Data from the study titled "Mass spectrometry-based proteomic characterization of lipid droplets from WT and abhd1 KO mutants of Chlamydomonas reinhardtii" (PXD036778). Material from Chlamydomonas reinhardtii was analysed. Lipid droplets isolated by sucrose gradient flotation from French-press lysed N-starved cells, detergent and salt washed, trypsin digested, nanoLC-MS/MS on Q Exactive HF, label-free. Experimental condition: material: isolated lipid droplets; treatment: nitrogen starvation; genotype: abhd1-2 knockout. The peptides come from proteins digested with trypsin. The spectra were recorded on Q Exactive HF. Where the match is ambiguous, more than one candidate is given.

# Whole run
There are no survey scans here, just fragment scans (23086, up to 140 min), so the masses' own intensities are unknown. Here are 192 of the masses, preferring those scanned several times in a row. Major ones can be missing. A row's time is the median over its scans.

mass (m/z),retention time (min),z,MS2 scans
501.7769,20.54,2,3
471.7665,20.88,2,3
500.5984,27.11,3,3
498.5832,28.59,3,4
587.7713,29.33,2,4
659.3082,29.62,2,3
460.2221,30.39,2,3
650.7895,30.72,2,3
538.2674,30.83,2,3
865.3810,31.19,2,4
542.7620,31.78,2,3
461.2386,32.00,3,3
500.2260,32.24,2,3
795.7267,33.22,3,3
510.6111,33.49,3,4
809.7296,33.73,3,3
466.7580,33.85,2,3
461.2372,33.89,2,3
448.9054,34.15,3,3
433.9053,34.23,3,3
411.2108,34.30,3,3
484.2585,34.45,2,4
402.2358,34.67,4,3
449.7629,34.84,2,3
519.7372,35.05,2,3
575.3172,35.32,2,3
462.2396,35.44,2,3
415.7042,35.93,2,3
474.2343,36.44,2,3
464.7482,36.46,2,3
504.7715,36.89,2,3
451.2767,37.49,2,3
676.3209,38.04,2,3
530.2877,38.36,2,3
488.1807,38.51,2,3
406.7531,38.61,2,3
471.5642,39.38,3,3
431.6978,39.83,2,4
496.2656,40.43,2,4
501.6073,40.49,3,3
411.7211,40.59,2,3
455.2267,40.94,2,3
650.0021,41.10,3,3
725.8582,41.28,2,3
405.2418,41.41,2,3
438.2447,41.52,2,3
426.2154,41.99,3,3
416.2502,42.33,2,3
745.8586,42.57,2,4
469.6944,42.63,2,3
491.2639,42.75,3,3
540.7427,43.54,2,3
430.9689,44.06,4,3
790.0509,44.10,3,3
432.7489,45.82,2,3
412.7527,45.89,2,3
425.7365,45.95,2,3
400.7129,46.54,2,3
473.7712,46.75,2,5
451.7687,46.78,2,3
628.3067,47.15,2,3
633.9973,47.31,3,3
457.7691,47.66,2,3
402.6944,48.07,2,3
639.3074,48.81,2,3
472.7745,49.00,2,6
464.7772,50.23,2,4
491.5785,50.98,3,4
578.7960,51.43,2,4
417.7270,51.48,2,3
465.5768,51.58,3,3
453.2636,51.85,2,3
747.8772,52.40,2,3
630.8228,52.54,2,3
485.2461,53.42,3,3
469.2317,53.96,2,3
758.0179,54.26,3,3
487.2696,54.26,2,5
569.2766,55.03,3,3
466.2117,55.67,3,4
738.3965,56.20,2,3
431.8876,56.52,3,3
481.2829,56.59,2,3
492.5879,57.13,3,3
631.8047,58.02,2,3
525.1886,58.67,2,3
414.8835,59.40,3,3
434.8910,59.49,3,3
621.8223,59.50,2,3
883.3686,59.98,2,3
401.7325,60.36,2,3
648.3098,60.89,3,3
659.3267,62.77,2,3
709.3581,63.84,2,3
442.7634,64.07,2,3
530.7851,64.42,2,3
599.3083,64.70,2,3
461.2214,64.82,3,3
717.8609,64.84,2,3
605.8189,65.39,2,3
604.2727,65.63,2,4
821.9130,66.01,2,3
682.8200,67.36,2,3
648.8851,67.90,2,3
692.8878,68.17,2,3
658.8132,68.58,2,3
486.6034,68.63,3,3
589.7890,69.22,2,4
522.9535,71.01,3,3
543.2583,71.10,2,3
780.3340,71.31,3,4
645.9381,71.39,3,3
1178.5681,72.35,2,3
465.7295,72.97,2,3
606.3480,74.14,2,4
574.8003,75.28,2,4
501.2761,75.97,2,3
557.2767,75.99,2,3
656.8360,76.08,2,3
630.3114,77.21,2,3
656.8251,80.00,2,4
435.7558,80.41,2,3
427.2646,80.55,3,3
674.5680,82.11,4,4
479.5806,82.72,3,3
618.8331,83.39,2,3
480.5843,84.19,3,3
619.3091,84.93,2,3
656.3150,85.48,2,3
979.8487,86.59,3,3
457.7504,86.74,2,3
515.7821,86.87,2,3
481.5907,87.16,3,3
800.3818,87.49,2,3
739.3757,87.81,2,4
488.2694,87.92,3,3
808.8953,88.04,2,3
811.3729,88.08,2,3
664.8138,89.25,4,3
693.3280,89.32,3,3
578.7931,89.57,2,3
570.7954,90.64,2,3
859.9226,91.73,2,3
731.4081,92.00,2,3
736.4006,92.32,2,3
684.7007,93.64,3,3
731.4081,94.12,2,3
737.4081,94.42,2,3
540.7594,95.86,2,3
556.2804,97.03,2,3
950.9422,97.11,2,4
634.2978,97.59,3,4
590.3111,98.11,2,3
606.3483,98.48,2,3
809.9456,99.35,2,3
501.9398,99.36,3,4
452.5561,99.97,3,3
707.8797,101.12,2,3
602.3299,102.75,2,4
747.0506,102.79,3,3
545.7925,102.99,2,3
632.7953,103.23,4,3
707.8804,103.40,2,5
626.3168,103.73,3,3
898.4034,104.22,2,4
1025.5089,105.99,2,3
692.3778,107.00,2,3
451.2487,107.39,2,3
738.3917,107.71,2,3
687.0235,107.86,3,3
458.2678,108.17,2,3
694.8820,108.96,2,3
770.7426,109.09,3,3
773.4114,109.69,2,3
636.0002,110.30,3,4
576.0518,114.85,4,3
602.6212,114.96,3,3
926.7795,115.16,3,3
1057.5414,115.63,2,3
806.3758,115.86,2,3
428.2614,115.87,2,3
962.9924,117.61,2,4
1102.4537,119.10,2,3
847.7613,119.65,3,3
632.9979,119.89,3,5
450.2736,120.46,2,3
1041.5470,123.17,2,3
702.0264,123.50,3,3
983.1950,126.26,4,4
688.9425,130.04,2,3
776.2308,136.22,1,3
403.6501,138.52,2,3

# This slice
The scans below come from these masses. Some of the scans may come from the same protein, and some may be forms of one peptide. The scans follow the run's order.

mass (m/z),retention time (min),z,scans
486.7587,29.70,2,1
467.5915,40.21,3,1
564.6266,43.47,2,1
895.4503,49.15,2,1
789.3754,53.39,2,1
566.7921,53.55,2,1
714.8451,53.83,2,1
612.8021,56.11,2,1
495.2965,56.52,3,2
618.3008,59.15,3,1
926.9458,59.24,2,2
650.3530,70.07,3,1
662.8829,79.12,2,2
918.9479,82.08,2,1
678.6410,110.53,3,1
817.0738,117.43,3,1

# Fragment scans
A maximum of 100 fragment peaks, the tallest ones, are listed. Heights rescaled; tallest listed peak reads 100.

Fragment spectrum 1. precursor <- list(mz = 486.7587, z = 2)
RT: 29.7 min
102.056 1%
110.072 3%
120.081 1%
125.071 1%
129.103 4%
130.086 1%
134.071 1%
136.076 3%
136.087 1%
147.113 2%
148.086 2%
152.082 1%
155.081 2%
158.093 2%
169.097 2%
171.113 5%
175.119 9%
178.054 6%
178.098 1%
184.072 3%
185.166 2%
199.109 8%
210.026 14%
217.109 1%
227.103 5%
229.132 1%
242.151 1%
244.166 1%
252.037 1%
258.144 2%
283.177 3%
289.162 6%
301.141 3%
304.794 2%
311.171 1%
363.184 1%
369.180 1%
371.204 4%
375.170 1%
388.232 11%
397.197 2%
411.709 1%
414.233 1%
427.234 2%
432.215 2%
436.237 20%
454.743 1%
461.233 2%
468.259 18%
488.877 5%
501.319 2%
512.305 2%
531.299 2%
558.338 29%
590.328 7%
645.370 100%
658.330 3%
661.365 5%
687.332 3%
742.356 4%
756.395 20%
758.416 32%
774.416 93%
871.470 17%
Potential peptides:
1) TPESGLVGGR | 99%
Assigned peaks: y1 +R at 175.119 | y3 +GG at 289.162 | y4 +V at 388.232 | y5 +L at 501.319 | y6 +G at 558.338 | y7 +S at 645.370 | y8 +E at 774.416 | y9 +P at 871.470 | y9^2 at 436.237 | b2 +TP at 199.109 | y1-NH3 at 158.093 | y4-NH3 at 371.204 | y9-H2O^2 at 427.234 | a2 at 171.113 | int(PE) at 227.103 | int(SGL) at 258.144 | E immonium at 102.056

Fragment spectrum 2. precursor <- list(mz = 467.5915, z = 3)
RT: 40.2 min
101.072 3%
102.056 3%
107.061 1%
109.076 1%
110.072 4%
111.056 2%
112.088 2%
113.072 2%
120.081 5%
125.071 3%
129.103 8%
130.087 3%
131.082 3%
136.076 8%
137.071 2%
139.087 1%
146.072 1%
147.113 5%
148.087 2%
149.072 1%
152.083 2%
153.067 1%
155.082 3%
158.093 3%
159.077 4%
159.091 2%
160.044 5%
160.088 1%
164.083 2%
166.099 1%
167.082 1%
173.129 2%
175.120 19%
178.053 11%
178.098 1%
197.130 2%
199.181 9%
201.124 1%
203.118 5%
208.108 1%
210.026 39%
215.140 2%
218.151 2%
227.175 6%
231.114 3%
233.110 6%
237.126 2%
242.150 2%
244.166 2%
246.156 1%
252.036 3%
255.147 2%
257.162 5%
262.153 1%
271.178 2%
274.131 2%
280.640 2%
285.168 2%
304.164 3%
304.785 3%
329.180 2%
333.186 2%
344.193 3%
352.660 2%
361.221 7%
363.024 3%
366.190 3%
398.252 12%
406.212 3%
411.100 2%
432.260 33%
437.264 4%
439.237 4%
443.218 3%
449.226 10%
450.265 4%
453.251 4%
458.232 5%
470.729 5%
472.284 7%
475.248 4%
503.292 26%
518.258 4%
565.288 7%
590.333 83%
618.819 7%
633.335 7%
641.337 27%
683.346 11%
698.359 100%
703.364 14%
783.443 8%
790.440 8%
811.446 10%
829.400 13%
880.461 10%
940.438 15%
Potential peptides:
1) RQLQDGLSAASVR | 99%
Assigned peaks: y1 +R at 175.120 | y3 +SV at 361.221 | y4 +A at 432.260 | y5 +A at 503.292 | y6 +S at 590.333 | b2 +RQ at 285.168 | b3 +L at 398.252 | b5 +QD at 641.337 | b6 +G at 698.359 | b7 +L at 811.446 | y1-NH3 at 158.093 | y2-NH3 at 257.162 | y3-NH3 at 344.193 | b4-NH3^2 at 255.147 | b8-H2O at 880.461 | int(SA-CO) at 131.082 | int(SA) at 159.077 | int(LS-CO) at 173.129 | int(LS) at 201.124 | int(QL) at 242.150 | int(GLSA) at 329.180 | Q immonium at 101.072 | R-NH3 immonium at 112.088

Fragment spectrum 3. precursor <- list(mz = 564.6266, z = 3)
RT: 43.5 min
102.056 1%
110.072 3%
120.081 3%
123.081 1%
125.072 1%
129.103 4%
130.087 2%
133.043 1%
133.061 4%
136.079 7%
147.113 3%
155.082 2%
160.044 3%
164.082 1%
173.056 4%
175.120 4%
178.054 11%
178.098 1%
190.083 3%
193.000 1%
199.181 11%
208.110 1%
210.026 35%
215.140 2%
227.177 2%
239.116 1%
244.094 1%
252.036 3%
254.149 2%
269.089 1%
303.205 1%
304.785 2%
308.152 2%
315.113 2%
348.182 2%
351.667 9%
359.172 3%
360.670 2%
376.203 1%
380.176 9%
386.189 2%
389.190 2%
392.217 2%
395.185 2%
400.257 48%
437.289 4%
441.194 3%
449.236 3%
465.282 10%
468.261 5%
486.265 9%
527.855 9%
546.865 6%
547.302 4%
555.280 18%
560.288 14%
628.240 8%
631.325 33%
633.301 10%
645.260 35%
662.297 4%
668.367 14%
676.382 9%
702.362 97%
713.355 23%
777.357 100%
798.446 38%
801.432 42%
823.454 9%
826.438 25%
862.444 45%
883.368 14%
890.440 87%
Potential peptides:
1) RIESM[+15.9949]SGLVAAC[+57.0215]PGVK selected as M+1 | 99%
Assigned peaks: y1 +K at 147.113 | y3 +GV at 303.205 | y4 +P at 400.257 | y5 +C[+57.0215] at 560.288 | y6 +A at 631.325 | y7 +A at 702.362 | y8 +V at 801.432 | b4 at 486.265 | b5 +M[+15.9949] at 633.301 | b6^2 +S at 360.670 | b7 +G at 777.357 | b8 +L at 890.440 | y1-H2O at 129.103 | y1-NH3 at 130.087 | b4-H2O at 468.261 | b5-H2O^2 at 308.152 | b6-H2O^2 at 351.667 | b7-CH4SO at 713.355 | b7-H2O^2 at 380.176 | b8-CH4SO at 826.438 | a8 at 862.444 | int(PG) at 155.082 | int(PGV) at 254.149 | int(C[+57.0215]PG) at 315.113 | E immonium at 102.056 | C(cam) immonium at 133.043

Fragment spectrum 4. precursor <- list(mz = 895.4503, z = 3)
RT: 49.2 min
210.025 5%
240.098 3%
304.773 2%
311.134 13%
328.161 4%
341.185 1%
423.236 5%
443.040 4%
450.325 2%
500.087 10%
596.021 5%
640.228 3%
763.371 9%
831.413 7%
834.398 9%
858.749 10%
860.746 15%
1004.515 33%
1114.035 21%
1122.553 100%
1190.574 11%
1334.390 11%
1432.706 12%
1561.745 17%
Potential peptides:
1) QQALPSQAGAATGANKADGLASGSGATGAR | 90%
Assigned peaks: y9 at 763.371 | y10 +A at 834.398 | y12 +GL at 1004.515 | y14 +AD at 1190.574 | y16 +NK at 1432.706 | y19^2 +TGA at 831.413 | y26^2 at 1122.553 | b3 +QQA at 328.161 | y26-NH3^2 at 1114.035 | b2-NH3 at 240.098 | b3-NH3 at 311.134 | b4-H2O at 423.236

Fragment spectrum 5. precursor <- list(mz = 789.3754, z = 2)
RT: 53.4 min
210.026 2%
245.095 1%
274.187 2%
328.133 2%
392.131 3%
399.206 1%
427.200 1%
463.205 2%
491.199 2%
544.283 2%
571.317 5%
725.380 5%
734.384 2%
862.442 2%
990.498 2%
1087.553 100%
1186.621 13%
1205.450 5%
Potential peptides:
1) M[+15.9949]PM[+15.9949]VPQQYPAEVR | 99%
Assigned peaks: y2 +VR at 274.187 | y5 +PAE at 571.317 | y6 +Y at 734.384 | y7 +Q at 862.442 | y8 +Q at 990.498 | y9 +P at 1087.553 | y9^2 at 544.283 | y10 +V at 1186.621 | b2 +M[+15.9949]P at 245.095 | b3 +M[+15.9949] at 392.131 | b4 +V at 491.199 | b3-CH4SO at 328.133 | b4-CH4SO at 427.200 | a4 at 463.205

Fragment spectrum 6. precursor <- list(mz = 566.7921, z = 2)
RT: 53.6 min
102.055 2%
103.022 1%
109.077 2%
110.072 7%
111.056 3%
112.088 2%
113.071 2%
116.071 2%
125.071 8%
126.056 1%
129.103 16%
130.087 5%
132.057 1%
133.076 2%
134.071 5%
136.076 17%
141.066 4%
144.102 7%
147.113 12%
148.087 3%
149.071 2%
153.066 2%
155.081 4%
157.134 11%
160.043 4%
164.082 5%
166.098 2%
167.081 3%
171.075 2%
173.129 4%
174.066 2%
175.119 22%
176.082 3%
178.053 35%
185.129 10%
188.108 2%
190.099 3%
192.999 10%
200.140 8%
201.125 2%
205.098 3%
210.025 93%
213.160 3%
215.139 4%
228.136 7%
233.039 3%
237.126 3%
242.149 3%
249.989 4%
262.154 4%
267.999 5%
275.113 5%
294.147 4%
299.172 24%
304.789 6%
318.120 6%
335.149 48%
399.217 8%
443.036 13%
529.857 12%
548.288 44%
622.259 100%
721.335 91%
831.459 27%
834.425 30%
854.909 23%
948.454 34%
Potential peptides:
1) ALNLVTADC[+57.0215]R | 99%
Assigned peaks: y1 +R at 175.119 | y2 +C[+57.0215] at 335.149 | y5 +TAD at 622.259 | y6 +V at 721.335 | y7 +L at 834.425 | y8 +N at 948.454 | b2 +AL at 185.129 | b3 +N at 299.172 | y2-NH3 at 318.120 | a2 at 157.134 | int(VT-CO) at 173.129 | int(LN-CO) at 200.140 | int(VT) at 201.125 | int(LV) at 213.160 | int(LN) at 228.136 | R-NH3 immonium at 112.088

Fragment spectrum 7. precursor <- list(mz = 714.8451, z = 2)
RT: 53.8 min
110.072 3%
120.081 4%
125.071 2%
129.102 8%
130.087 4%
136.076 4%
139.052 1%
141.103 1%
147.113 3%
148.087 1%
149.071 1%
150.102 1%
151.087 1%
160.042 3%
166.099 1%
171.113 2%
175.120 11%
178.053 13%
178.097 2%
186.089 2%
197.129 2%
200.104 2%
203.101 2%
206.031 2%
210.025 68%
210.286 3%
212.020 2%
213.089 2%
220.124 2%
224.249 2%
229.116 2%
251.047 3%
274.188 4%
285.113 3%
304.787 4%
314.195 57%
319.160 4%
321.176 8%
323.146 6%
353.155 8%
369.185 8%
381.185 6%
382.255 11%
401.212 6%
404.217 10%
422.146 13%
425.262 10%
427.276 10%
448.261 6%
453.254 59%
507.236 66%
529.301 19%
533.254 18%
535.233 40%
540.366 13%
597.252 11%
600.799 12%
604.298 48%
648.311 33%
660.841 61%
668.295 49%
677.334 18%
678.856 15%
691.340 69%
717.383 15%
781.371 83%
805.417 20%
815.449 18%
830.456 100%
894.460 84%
Potential peptides:
1) GRGC[+47.9847]LLLAEM[+15.9949]SSK | 85%
2) none of these | 15%
Assigned peaks: y1 +K at 147.113 | y3 +SS at 321.176 | y5 +EM[+15.9949] at 597.252 | y6 +A at 668.295 | y7 +L at 781.371 | y8 +L at 894.460 | b4 at 422.146 | b5 +L at 535.233 | b6 +L at 648.311 | y1-H2O at 129.102 | y1-NH3 at 130.087 | y4-CH4SO at 404.217 | y5-CH4SO at 533.254 | y6-CH4SO at 604.298 | y8-CH4SO at 830.456 | y12-H2O^2 at 677.334 | a5 at 507.236

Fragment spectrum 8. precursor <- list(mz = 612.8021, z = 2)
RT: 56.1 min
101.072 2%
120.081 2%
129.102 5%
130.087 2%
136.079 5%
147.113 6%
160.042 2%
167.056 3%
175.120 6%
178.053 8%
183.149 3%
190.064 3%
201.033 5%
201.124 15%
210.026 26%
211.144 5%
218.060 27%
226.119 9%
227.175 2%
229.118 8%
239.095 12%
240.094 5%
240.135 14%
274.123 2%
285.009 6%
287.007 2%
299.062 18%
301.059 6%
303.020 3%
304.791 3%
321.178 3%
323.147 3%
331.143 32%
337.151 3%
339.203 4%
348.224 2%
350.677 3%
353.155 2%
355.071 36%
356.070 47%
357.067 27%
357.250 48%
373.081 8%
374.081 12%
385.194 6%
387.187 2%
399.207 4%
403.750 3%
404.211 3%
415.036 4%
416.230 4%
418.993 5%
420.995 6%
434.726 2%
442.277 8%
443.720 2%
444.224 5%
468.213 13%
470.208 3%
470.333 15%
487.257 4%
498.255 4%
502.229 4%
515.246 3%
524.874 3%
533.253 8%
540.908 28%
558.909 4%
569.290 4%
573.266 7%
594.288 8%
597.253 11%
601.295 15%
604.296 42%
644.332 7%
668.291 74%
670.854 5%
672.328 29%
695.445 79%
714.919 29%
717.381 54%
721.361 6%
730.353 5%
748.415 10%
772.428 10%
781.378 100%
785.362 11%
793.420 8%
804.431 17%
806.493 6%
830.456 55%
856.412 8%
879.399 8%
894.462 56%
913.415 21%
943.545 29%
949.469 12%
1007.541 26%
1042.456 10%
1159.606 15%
Against scan 7, this peptide measures about 204.09 Da lighter. Recurring here: scan 7's y1, y3, y5, y6, y7 and y8. Shifted by that mass: that scan's b4 to 218.060 (b2 here), b5 to 331.143 (b3 here), b6 to 444.224 (b4 here).
Potential peptides:
1) GC[+57.0215]LLLAEM[+15.9949]SSK | 99%
Assigned peaks: y1 +K at 147.113 | y3 +SS at 321.178 | y4 +M[+15.9949] at 468.213 | y5 +E at 597.253 | y6 +A at 668.291 | y7 +L at 781.378 | y8 +L at 894.462 | y9 +L at 1007.541 | b2 +GC[+57.0215] at 218.060 | b3 +L at 331.143 | b4 +L at 444.224 | y1-H2O at 129.102 | y1-NH3 at 130.087 | y4-CH4SO at 404.211 | y5-CH4SO at 533.253 | y7-CH4SO at 717.381 | y8-CH4SO at 830.456 | y9-CH4SO at 943.545 | a2 at 190.064 | a4 at 416.230 | p-NH3^2 at 604.296

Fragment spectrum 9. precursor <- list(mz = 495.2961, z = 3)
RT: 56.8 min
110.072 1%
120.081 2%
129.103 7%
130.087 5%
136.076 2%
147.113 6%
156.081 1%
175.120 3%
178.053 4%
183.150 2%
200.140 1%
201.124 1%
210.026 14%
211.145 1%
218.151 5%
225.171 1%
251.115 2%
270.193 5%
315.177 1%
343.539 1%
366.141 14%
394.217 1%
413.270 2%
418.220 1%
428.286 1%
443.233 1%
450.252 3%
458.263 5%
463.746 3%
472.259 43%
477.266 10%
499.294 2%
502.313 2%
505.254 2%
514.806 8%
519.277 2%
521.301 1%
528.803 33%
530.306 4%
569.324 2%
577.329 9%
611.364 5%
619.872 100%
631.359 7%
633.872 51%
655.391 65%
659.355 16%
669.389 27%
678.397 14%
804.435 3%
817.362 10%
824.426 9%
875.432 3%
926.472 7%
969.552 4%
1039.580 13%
Potential peptides:
1) RLPYEQRIPLAK | 99%
Assigned peaks: y1 +K at 147.113 | y2 +A at 218.151 | y4 +PL at 428.286 | y7^2 +QRI at 413.270 | b2 +RL at 270.193 | b4 +PY at 530.306 | b5 +E at 659.355 | b7^2 +QR at 472.259 | b8^2 +I at 528.803 | b9^2 +P at 577.329 | b10^2 +L at 633.872 | b11^2 +A at 669.389 | y1-H2O at 129.103 | y1-NH3 at 130.087 | y2-H2O at 200.140 | y2-NH3 at 201.124 | y11-H2O^2 at 655.391 | b3-H2O^2 at 175.120 | b7-NH3^2 at 463.746 | b8-NH3 at 1039.580 | a4 at 502.313 | a5 at 631.359 | int(LP-CO) at 183.150 | int(LP) at 211.145 | Y immonium at 136.076

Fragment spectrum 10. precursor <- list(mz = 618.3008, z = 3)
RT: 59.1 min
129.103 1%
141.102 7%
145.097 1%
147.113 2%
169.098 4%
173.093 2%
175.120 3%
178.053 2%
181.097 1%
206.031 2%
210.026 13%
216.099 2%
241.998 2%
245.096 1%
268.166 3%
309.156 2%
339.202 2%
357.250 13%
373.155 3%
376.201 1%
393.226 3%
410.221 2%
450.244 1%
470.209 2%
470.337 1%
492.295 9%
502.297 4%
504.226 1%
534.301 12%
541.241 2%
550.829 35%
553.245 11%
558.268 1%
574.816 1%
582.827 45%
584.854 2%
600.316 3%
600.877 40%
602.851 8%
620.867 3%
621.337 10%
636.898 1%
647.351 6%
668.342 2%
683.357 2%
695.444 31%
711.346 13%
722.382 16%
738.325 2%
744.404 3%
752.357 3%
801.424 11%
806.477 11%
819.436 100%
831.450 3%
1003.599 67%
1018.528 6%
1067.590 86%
Potential peptides:
1) ATLSQQGNSM[+15.9949]PTEVFAR | 90%
Assigned peaks: y1 +R at 175.120 | y3 +FA at 393.226 | y4 +V at 492.295 | y5 +E at 621.337 | y6 +T at 722.382 | y7 +P at 819.436 | y7^2 at 410.221 | b2 +AT at 173.093 | y3-NH3 at 376.201 | y7-H2O at 801.424 | b3-H2O at 268.166 | b7-H2O at 668.342 | a2 at 145.097
Probably mixed in: APPM[+15.9949]QPQLPLK, charge 2, m/z 618.34; its peaks: y1 at 147.113 | b2 at 169.098 | y3 at 357.250 | y4 at 470.337 | y6 at 695.444 | y9 at 1067.590

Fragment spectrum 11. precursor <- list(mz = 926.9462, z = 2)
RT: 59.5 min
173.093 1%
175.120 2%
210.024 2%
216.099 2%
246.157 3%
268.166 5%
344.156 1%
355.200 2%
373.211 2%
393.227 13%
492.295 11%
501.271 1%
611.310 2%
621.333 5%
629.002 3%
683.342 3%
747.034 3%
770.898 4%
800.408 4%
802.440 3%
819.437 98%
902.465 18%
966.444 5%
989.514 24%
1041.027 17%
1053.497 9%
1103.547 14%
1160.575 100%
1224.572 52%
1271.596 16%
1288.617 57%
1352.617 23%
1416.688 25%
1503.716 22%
The same neutral mass as scan 10, at another charge and at about the same time. Recurring here: scan 10's b2, y1, y3, y4, y5 and y7.
Potential peptides:
1) ATLSQQGNSM[+15.9949]PTEVFAR | 99%
Assigned peaks: y1 +R at 175.120 | y2 +A at 246.157 | y3 +F at 393.227 | y4 +V at 492.295 | y5 +E at 621.333 | y7 +PT at 819.437 | y9 +SM[+15.9949] at 1053.497 | y11 +GN at 1224.572 | y12 +Q at 1352.617 | b2 +AT at 173.093 | b4 +LS at 373.211 | b5 +Q at 501.271 | y9-CH4SO at 989.514 | y10-CH4SO at 1103.547 | y11-CH4SO at 1160.575 | y13-CH4SO at 1416.688 | y14-CH4SO at 1503.716 | b3-H2O at 268.166 | b4-H2O at 355.200 | b6-H2O at 611.310 | int(SQ) at 216.099 | int(SQQ) at 344.156

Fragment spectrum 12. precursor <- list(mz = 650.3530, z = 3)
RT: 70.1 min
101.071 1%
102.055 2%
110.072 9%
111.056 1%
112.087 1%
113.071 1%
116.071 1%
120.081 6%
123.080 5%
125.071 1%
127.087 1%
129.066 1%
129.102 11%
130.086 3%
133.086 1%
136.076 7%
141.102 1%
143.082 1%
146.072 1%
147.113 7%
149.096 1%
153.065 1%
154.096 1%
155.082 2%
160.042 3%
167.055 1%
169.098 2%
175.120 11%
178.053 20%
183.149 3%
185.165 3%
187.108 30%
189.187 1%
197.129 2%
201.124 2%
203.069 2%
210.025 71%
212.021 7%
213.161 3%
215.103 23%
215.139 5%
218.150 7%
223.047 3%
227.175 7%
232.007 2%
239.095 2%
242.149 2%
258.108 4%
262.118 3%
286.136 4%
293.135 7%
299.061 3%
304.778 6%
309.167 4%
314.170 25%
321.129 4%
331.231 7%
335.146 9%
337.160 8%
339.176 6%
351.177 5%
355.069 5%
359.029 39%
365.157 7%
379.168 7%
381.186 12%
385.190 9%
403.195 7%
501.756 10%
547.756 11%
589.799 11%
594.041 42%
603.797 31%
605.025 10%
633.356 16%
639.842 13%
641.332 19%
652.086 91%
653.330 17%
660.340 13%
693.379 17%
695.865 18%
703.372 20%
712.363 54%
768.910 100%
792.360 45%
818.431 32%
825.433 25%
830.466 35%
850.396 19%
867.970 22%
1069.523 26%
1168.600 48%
Potential peptides:
1) DVVVLIDREQGGEAHLAK | 90%
Assigned peaks: y1 +K at 147.113 | y2 +A at 218.150 | y3 +L at 331.231 | y13^2 at 712.363 | y14^2 +L at 768.910 | y15^2 +V at 818.431 | y16^2 +V at 867.970 | b2 +DV at 215.103 | b3 +V at 314.170 | b12^2 at 641.332 | y1-H2O at 129.102 | y1-NH3 at 130.086 | y2-NH3 at 201.124 | y11-NH3^2 at 589.799 | y13-H2O^2 at 703.372 | a2 at 187.108 | int(GEA) at 258.108 | Q immonium at 101.071 | E immonium at 102.055 | H immonium at 110.072 | R-NH3 immonium at 112.087

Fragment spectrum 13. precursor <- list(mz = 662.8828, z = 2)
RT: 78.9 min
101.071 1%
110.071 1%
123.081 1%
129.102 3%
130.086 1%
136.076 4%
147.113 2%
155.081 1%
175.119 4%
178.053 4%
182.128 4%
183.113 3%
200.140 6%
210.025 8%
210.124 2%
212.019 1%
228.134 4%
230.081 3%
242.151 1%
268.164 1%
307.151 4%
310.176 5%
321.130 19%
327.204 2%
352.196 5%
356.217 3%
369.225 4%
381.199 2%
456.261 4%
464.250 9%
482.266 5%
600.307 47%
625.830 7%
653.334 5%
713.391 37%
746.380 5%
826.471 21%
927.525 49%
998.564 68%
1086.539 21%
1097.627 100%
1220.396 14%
Potential peptides:
1) QVVATLLGSSPPR | 99%
Assigned peaks: y1 +R at 175.119 | y3 +PP at 369.225 | y4 +S at 456.261 | y6 +GS at 600.307 | y7 +L at 713.391 | y8 +L at 826.471 | y9 +T at 927.525 | y10 +A at 998.564 | y11 +V at 1097.627 | b2 +QV at 228.134 | b3 +V at 327.204 | y3-NH3 at 352.196 | b2-H2O at 210.124 | b3-NH3 at 310.176 | b5-NH3 at 482.266 | a1 at 101.071 | a2 at 200.140

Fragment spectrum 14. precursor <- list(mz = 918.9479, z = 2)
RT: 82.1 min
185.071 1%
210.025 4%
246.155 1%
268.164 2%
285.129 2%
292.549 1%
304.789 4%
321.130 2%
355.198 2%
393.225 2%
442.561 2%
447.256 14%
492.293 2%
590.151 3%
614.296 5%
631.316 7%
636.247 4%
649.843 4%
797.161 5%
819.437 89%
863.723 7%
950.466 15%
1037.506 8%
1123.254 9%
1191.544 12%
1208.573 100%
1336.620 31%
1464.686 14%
Compared with scan 11, the neutral mass is about 16.00 Da lighter. Recurring here: that scan's y2, y3, y4 and y7. Moved by the same mass: that scan's y9 to 1037.506, y11 to 1208.573, y12 to 1336.620.
Potential peptides:
1) ATLSQQGNSMPTEVFAR | 99%
Assigned peaks: y2 +AR at 246.155 | y3 +F at 393.225 | y4 +V at 492.293 | y7 +PTE at 819.437 | y8 +M at 950.466 | y9 +S at 1037.506 | y11 +GN at 1208.573 | y12 +Q at 1336.620 | y13 +Q at 1464.686 | y11-NH3 at 1191.544 | b3-H2O at 268.164 | b4-H2O at 355.198

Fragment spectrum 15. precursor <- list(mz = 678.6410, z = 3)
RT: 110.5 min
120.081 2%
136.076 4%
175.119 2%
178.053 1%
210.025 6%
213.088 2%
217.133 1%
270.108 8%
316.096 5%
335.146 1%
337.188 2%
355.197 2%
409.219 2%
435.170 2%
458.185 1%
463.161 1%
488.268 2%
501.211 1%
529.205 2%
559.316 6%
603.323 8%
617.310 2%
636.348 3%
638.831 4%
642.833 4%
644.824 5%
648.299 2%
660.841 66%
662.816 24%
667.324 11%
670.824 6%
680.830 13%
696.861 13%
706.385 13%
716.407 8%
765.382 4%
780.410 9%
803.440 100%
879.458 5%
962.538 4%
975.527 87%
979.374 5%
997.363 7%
Potential peptides:
1) FEDHFSSM[+15.9949]YAPFAEAIR | 90%
Assigned peaks: y1 +R at 175.119 | y5 at 559.316 | y6 +F at 706.385 | y7 +P at 803.440 | b4 at 529.205 | b8 at 997.363 | y12-H2O^2 at 670.824 | b8-H2O at 979.374 | a4 at 501.211 | F immonium at 120.081 | Y immonium at 136.076

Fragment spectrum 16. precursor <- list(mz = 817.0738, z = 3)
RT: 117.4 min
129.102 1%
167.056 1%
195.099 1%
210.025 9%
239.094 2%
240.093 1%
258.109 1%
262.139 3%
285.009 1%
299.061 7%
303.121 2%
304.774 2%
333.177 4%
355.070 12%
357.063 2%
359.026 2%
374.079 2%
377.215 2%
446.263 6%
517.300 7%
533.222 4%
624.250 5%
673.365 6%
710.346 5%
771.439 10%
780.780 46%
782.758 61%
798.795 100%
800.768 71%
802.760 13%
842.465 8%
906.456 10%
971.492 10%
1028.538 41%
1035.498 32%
Potential peptides:
1) KQTNLSVAADVDTAEEM[+15.9949]LALADK | 90%
Assigned peaks: y2 +DK at 262.139 | y3 +A at 333.177 | y4 +L at 446.263 | y5 +A at 517.300 | y8 +EM[+15.9949]L at 906.456 | y9 +E at 1035.498 | b7 at 771.439 | b8 +A at 842.465 | b10 +AD at 1028.538 | y1-H2O at 129.102 | b7-H2O^2 at 377.215 | int(AAD) at 258.109

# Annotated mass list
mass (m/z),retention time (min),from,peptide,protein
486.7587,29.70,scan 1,TPESGLVGGR,Uncharacterized protein (A0A2K3DFR9)
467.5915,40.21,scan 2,RQLQDGLSAASVR,Putative sphingomylinase (Q0ZAI8)
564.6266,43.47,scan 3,RIESM[+15.9949]SGLVAAC[+57.0215]PGVK selected as M+1,Oxidoreductase (A0A2K3D5K8)
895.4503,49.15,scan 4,QQALPSQAGAATGANKADGLASGSGATGAR,Protein kinase domain-containing protein (A0A2K3DXF0)
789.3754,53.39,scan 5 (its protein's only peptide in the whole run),M[+15.9949]PM[+15.9949]VPQQYPAEVR,Uncharacterized protein (A8JCW1) (rests on one peptide)
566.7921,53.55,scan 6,ALNLVTADC[+57.0215]R,Protein kinase domain-containing protein (A0A2K3DRM4)
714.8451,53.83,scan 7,GRGC[+47.9847]LLLAEM[+15.9949]SSK,Uridine 5'-monophosphate synthase (A0A2K3E7W9)
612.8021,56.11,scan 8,GC[+57.0215]LLLAEM[+15.9949]SSK,Uridine 5'-monophosphate synthase (A0A2K3E7W9)
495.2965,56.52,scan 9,RLPYEQRIPLAK,Uridine 5'-monophosphate synthase (A0A2K3E7W9)
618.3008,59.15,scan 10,ATLSQQGNSM[+15.9949]PTEVFAR,Oxidoreductase (A0A2K3D5K8)
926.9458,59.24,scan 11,ATLSQQGNSM[+15.9949]PTEVFAR,Oxidoreductase (A0A2K3D5K8)
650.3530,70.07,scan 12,DVVVLIDREQGGEAHLAK,Uridine 5'-monophosphate synthase (A0A2K3E7W9)
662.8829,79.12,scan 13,QVVATLLGSSPPR,Oxidoreductase (A0A2K3D5K8)
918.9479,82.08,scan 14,ATLSQQGNSMPTEVFAR,Oxidoreductase (A0A2K3D5K8)
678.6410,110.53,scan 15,FEDHFSSM[+15.9949]YAPFAEAIR,Oxidoreductase (A0A2K3D5K8)
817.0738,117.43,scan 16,KQTNLSVAADVDTAEEM[+15.9949]LALADK,Uridine 5'-monophosphate synthase (A0A2K3E7W9)

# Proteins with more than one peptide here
- Scans 3, 10, 11, 13, 14 and 15: 4 peptides of Oxidoreductase (CHLRE_12g559350v5, A0A2K3D5K8). These scans cover residues 42-57, 199-215 and 218-247 of its 308 residues.
- Scans 7, 8, 9, 12 and 16: 5 peptides of Uridine 5'-monophosphate synthase (CHLRE_01g048950v5, A0A2K3E7W9). These scans cover residues 176-193, 256-267, 281-303 and 393-405 of its 514 residues.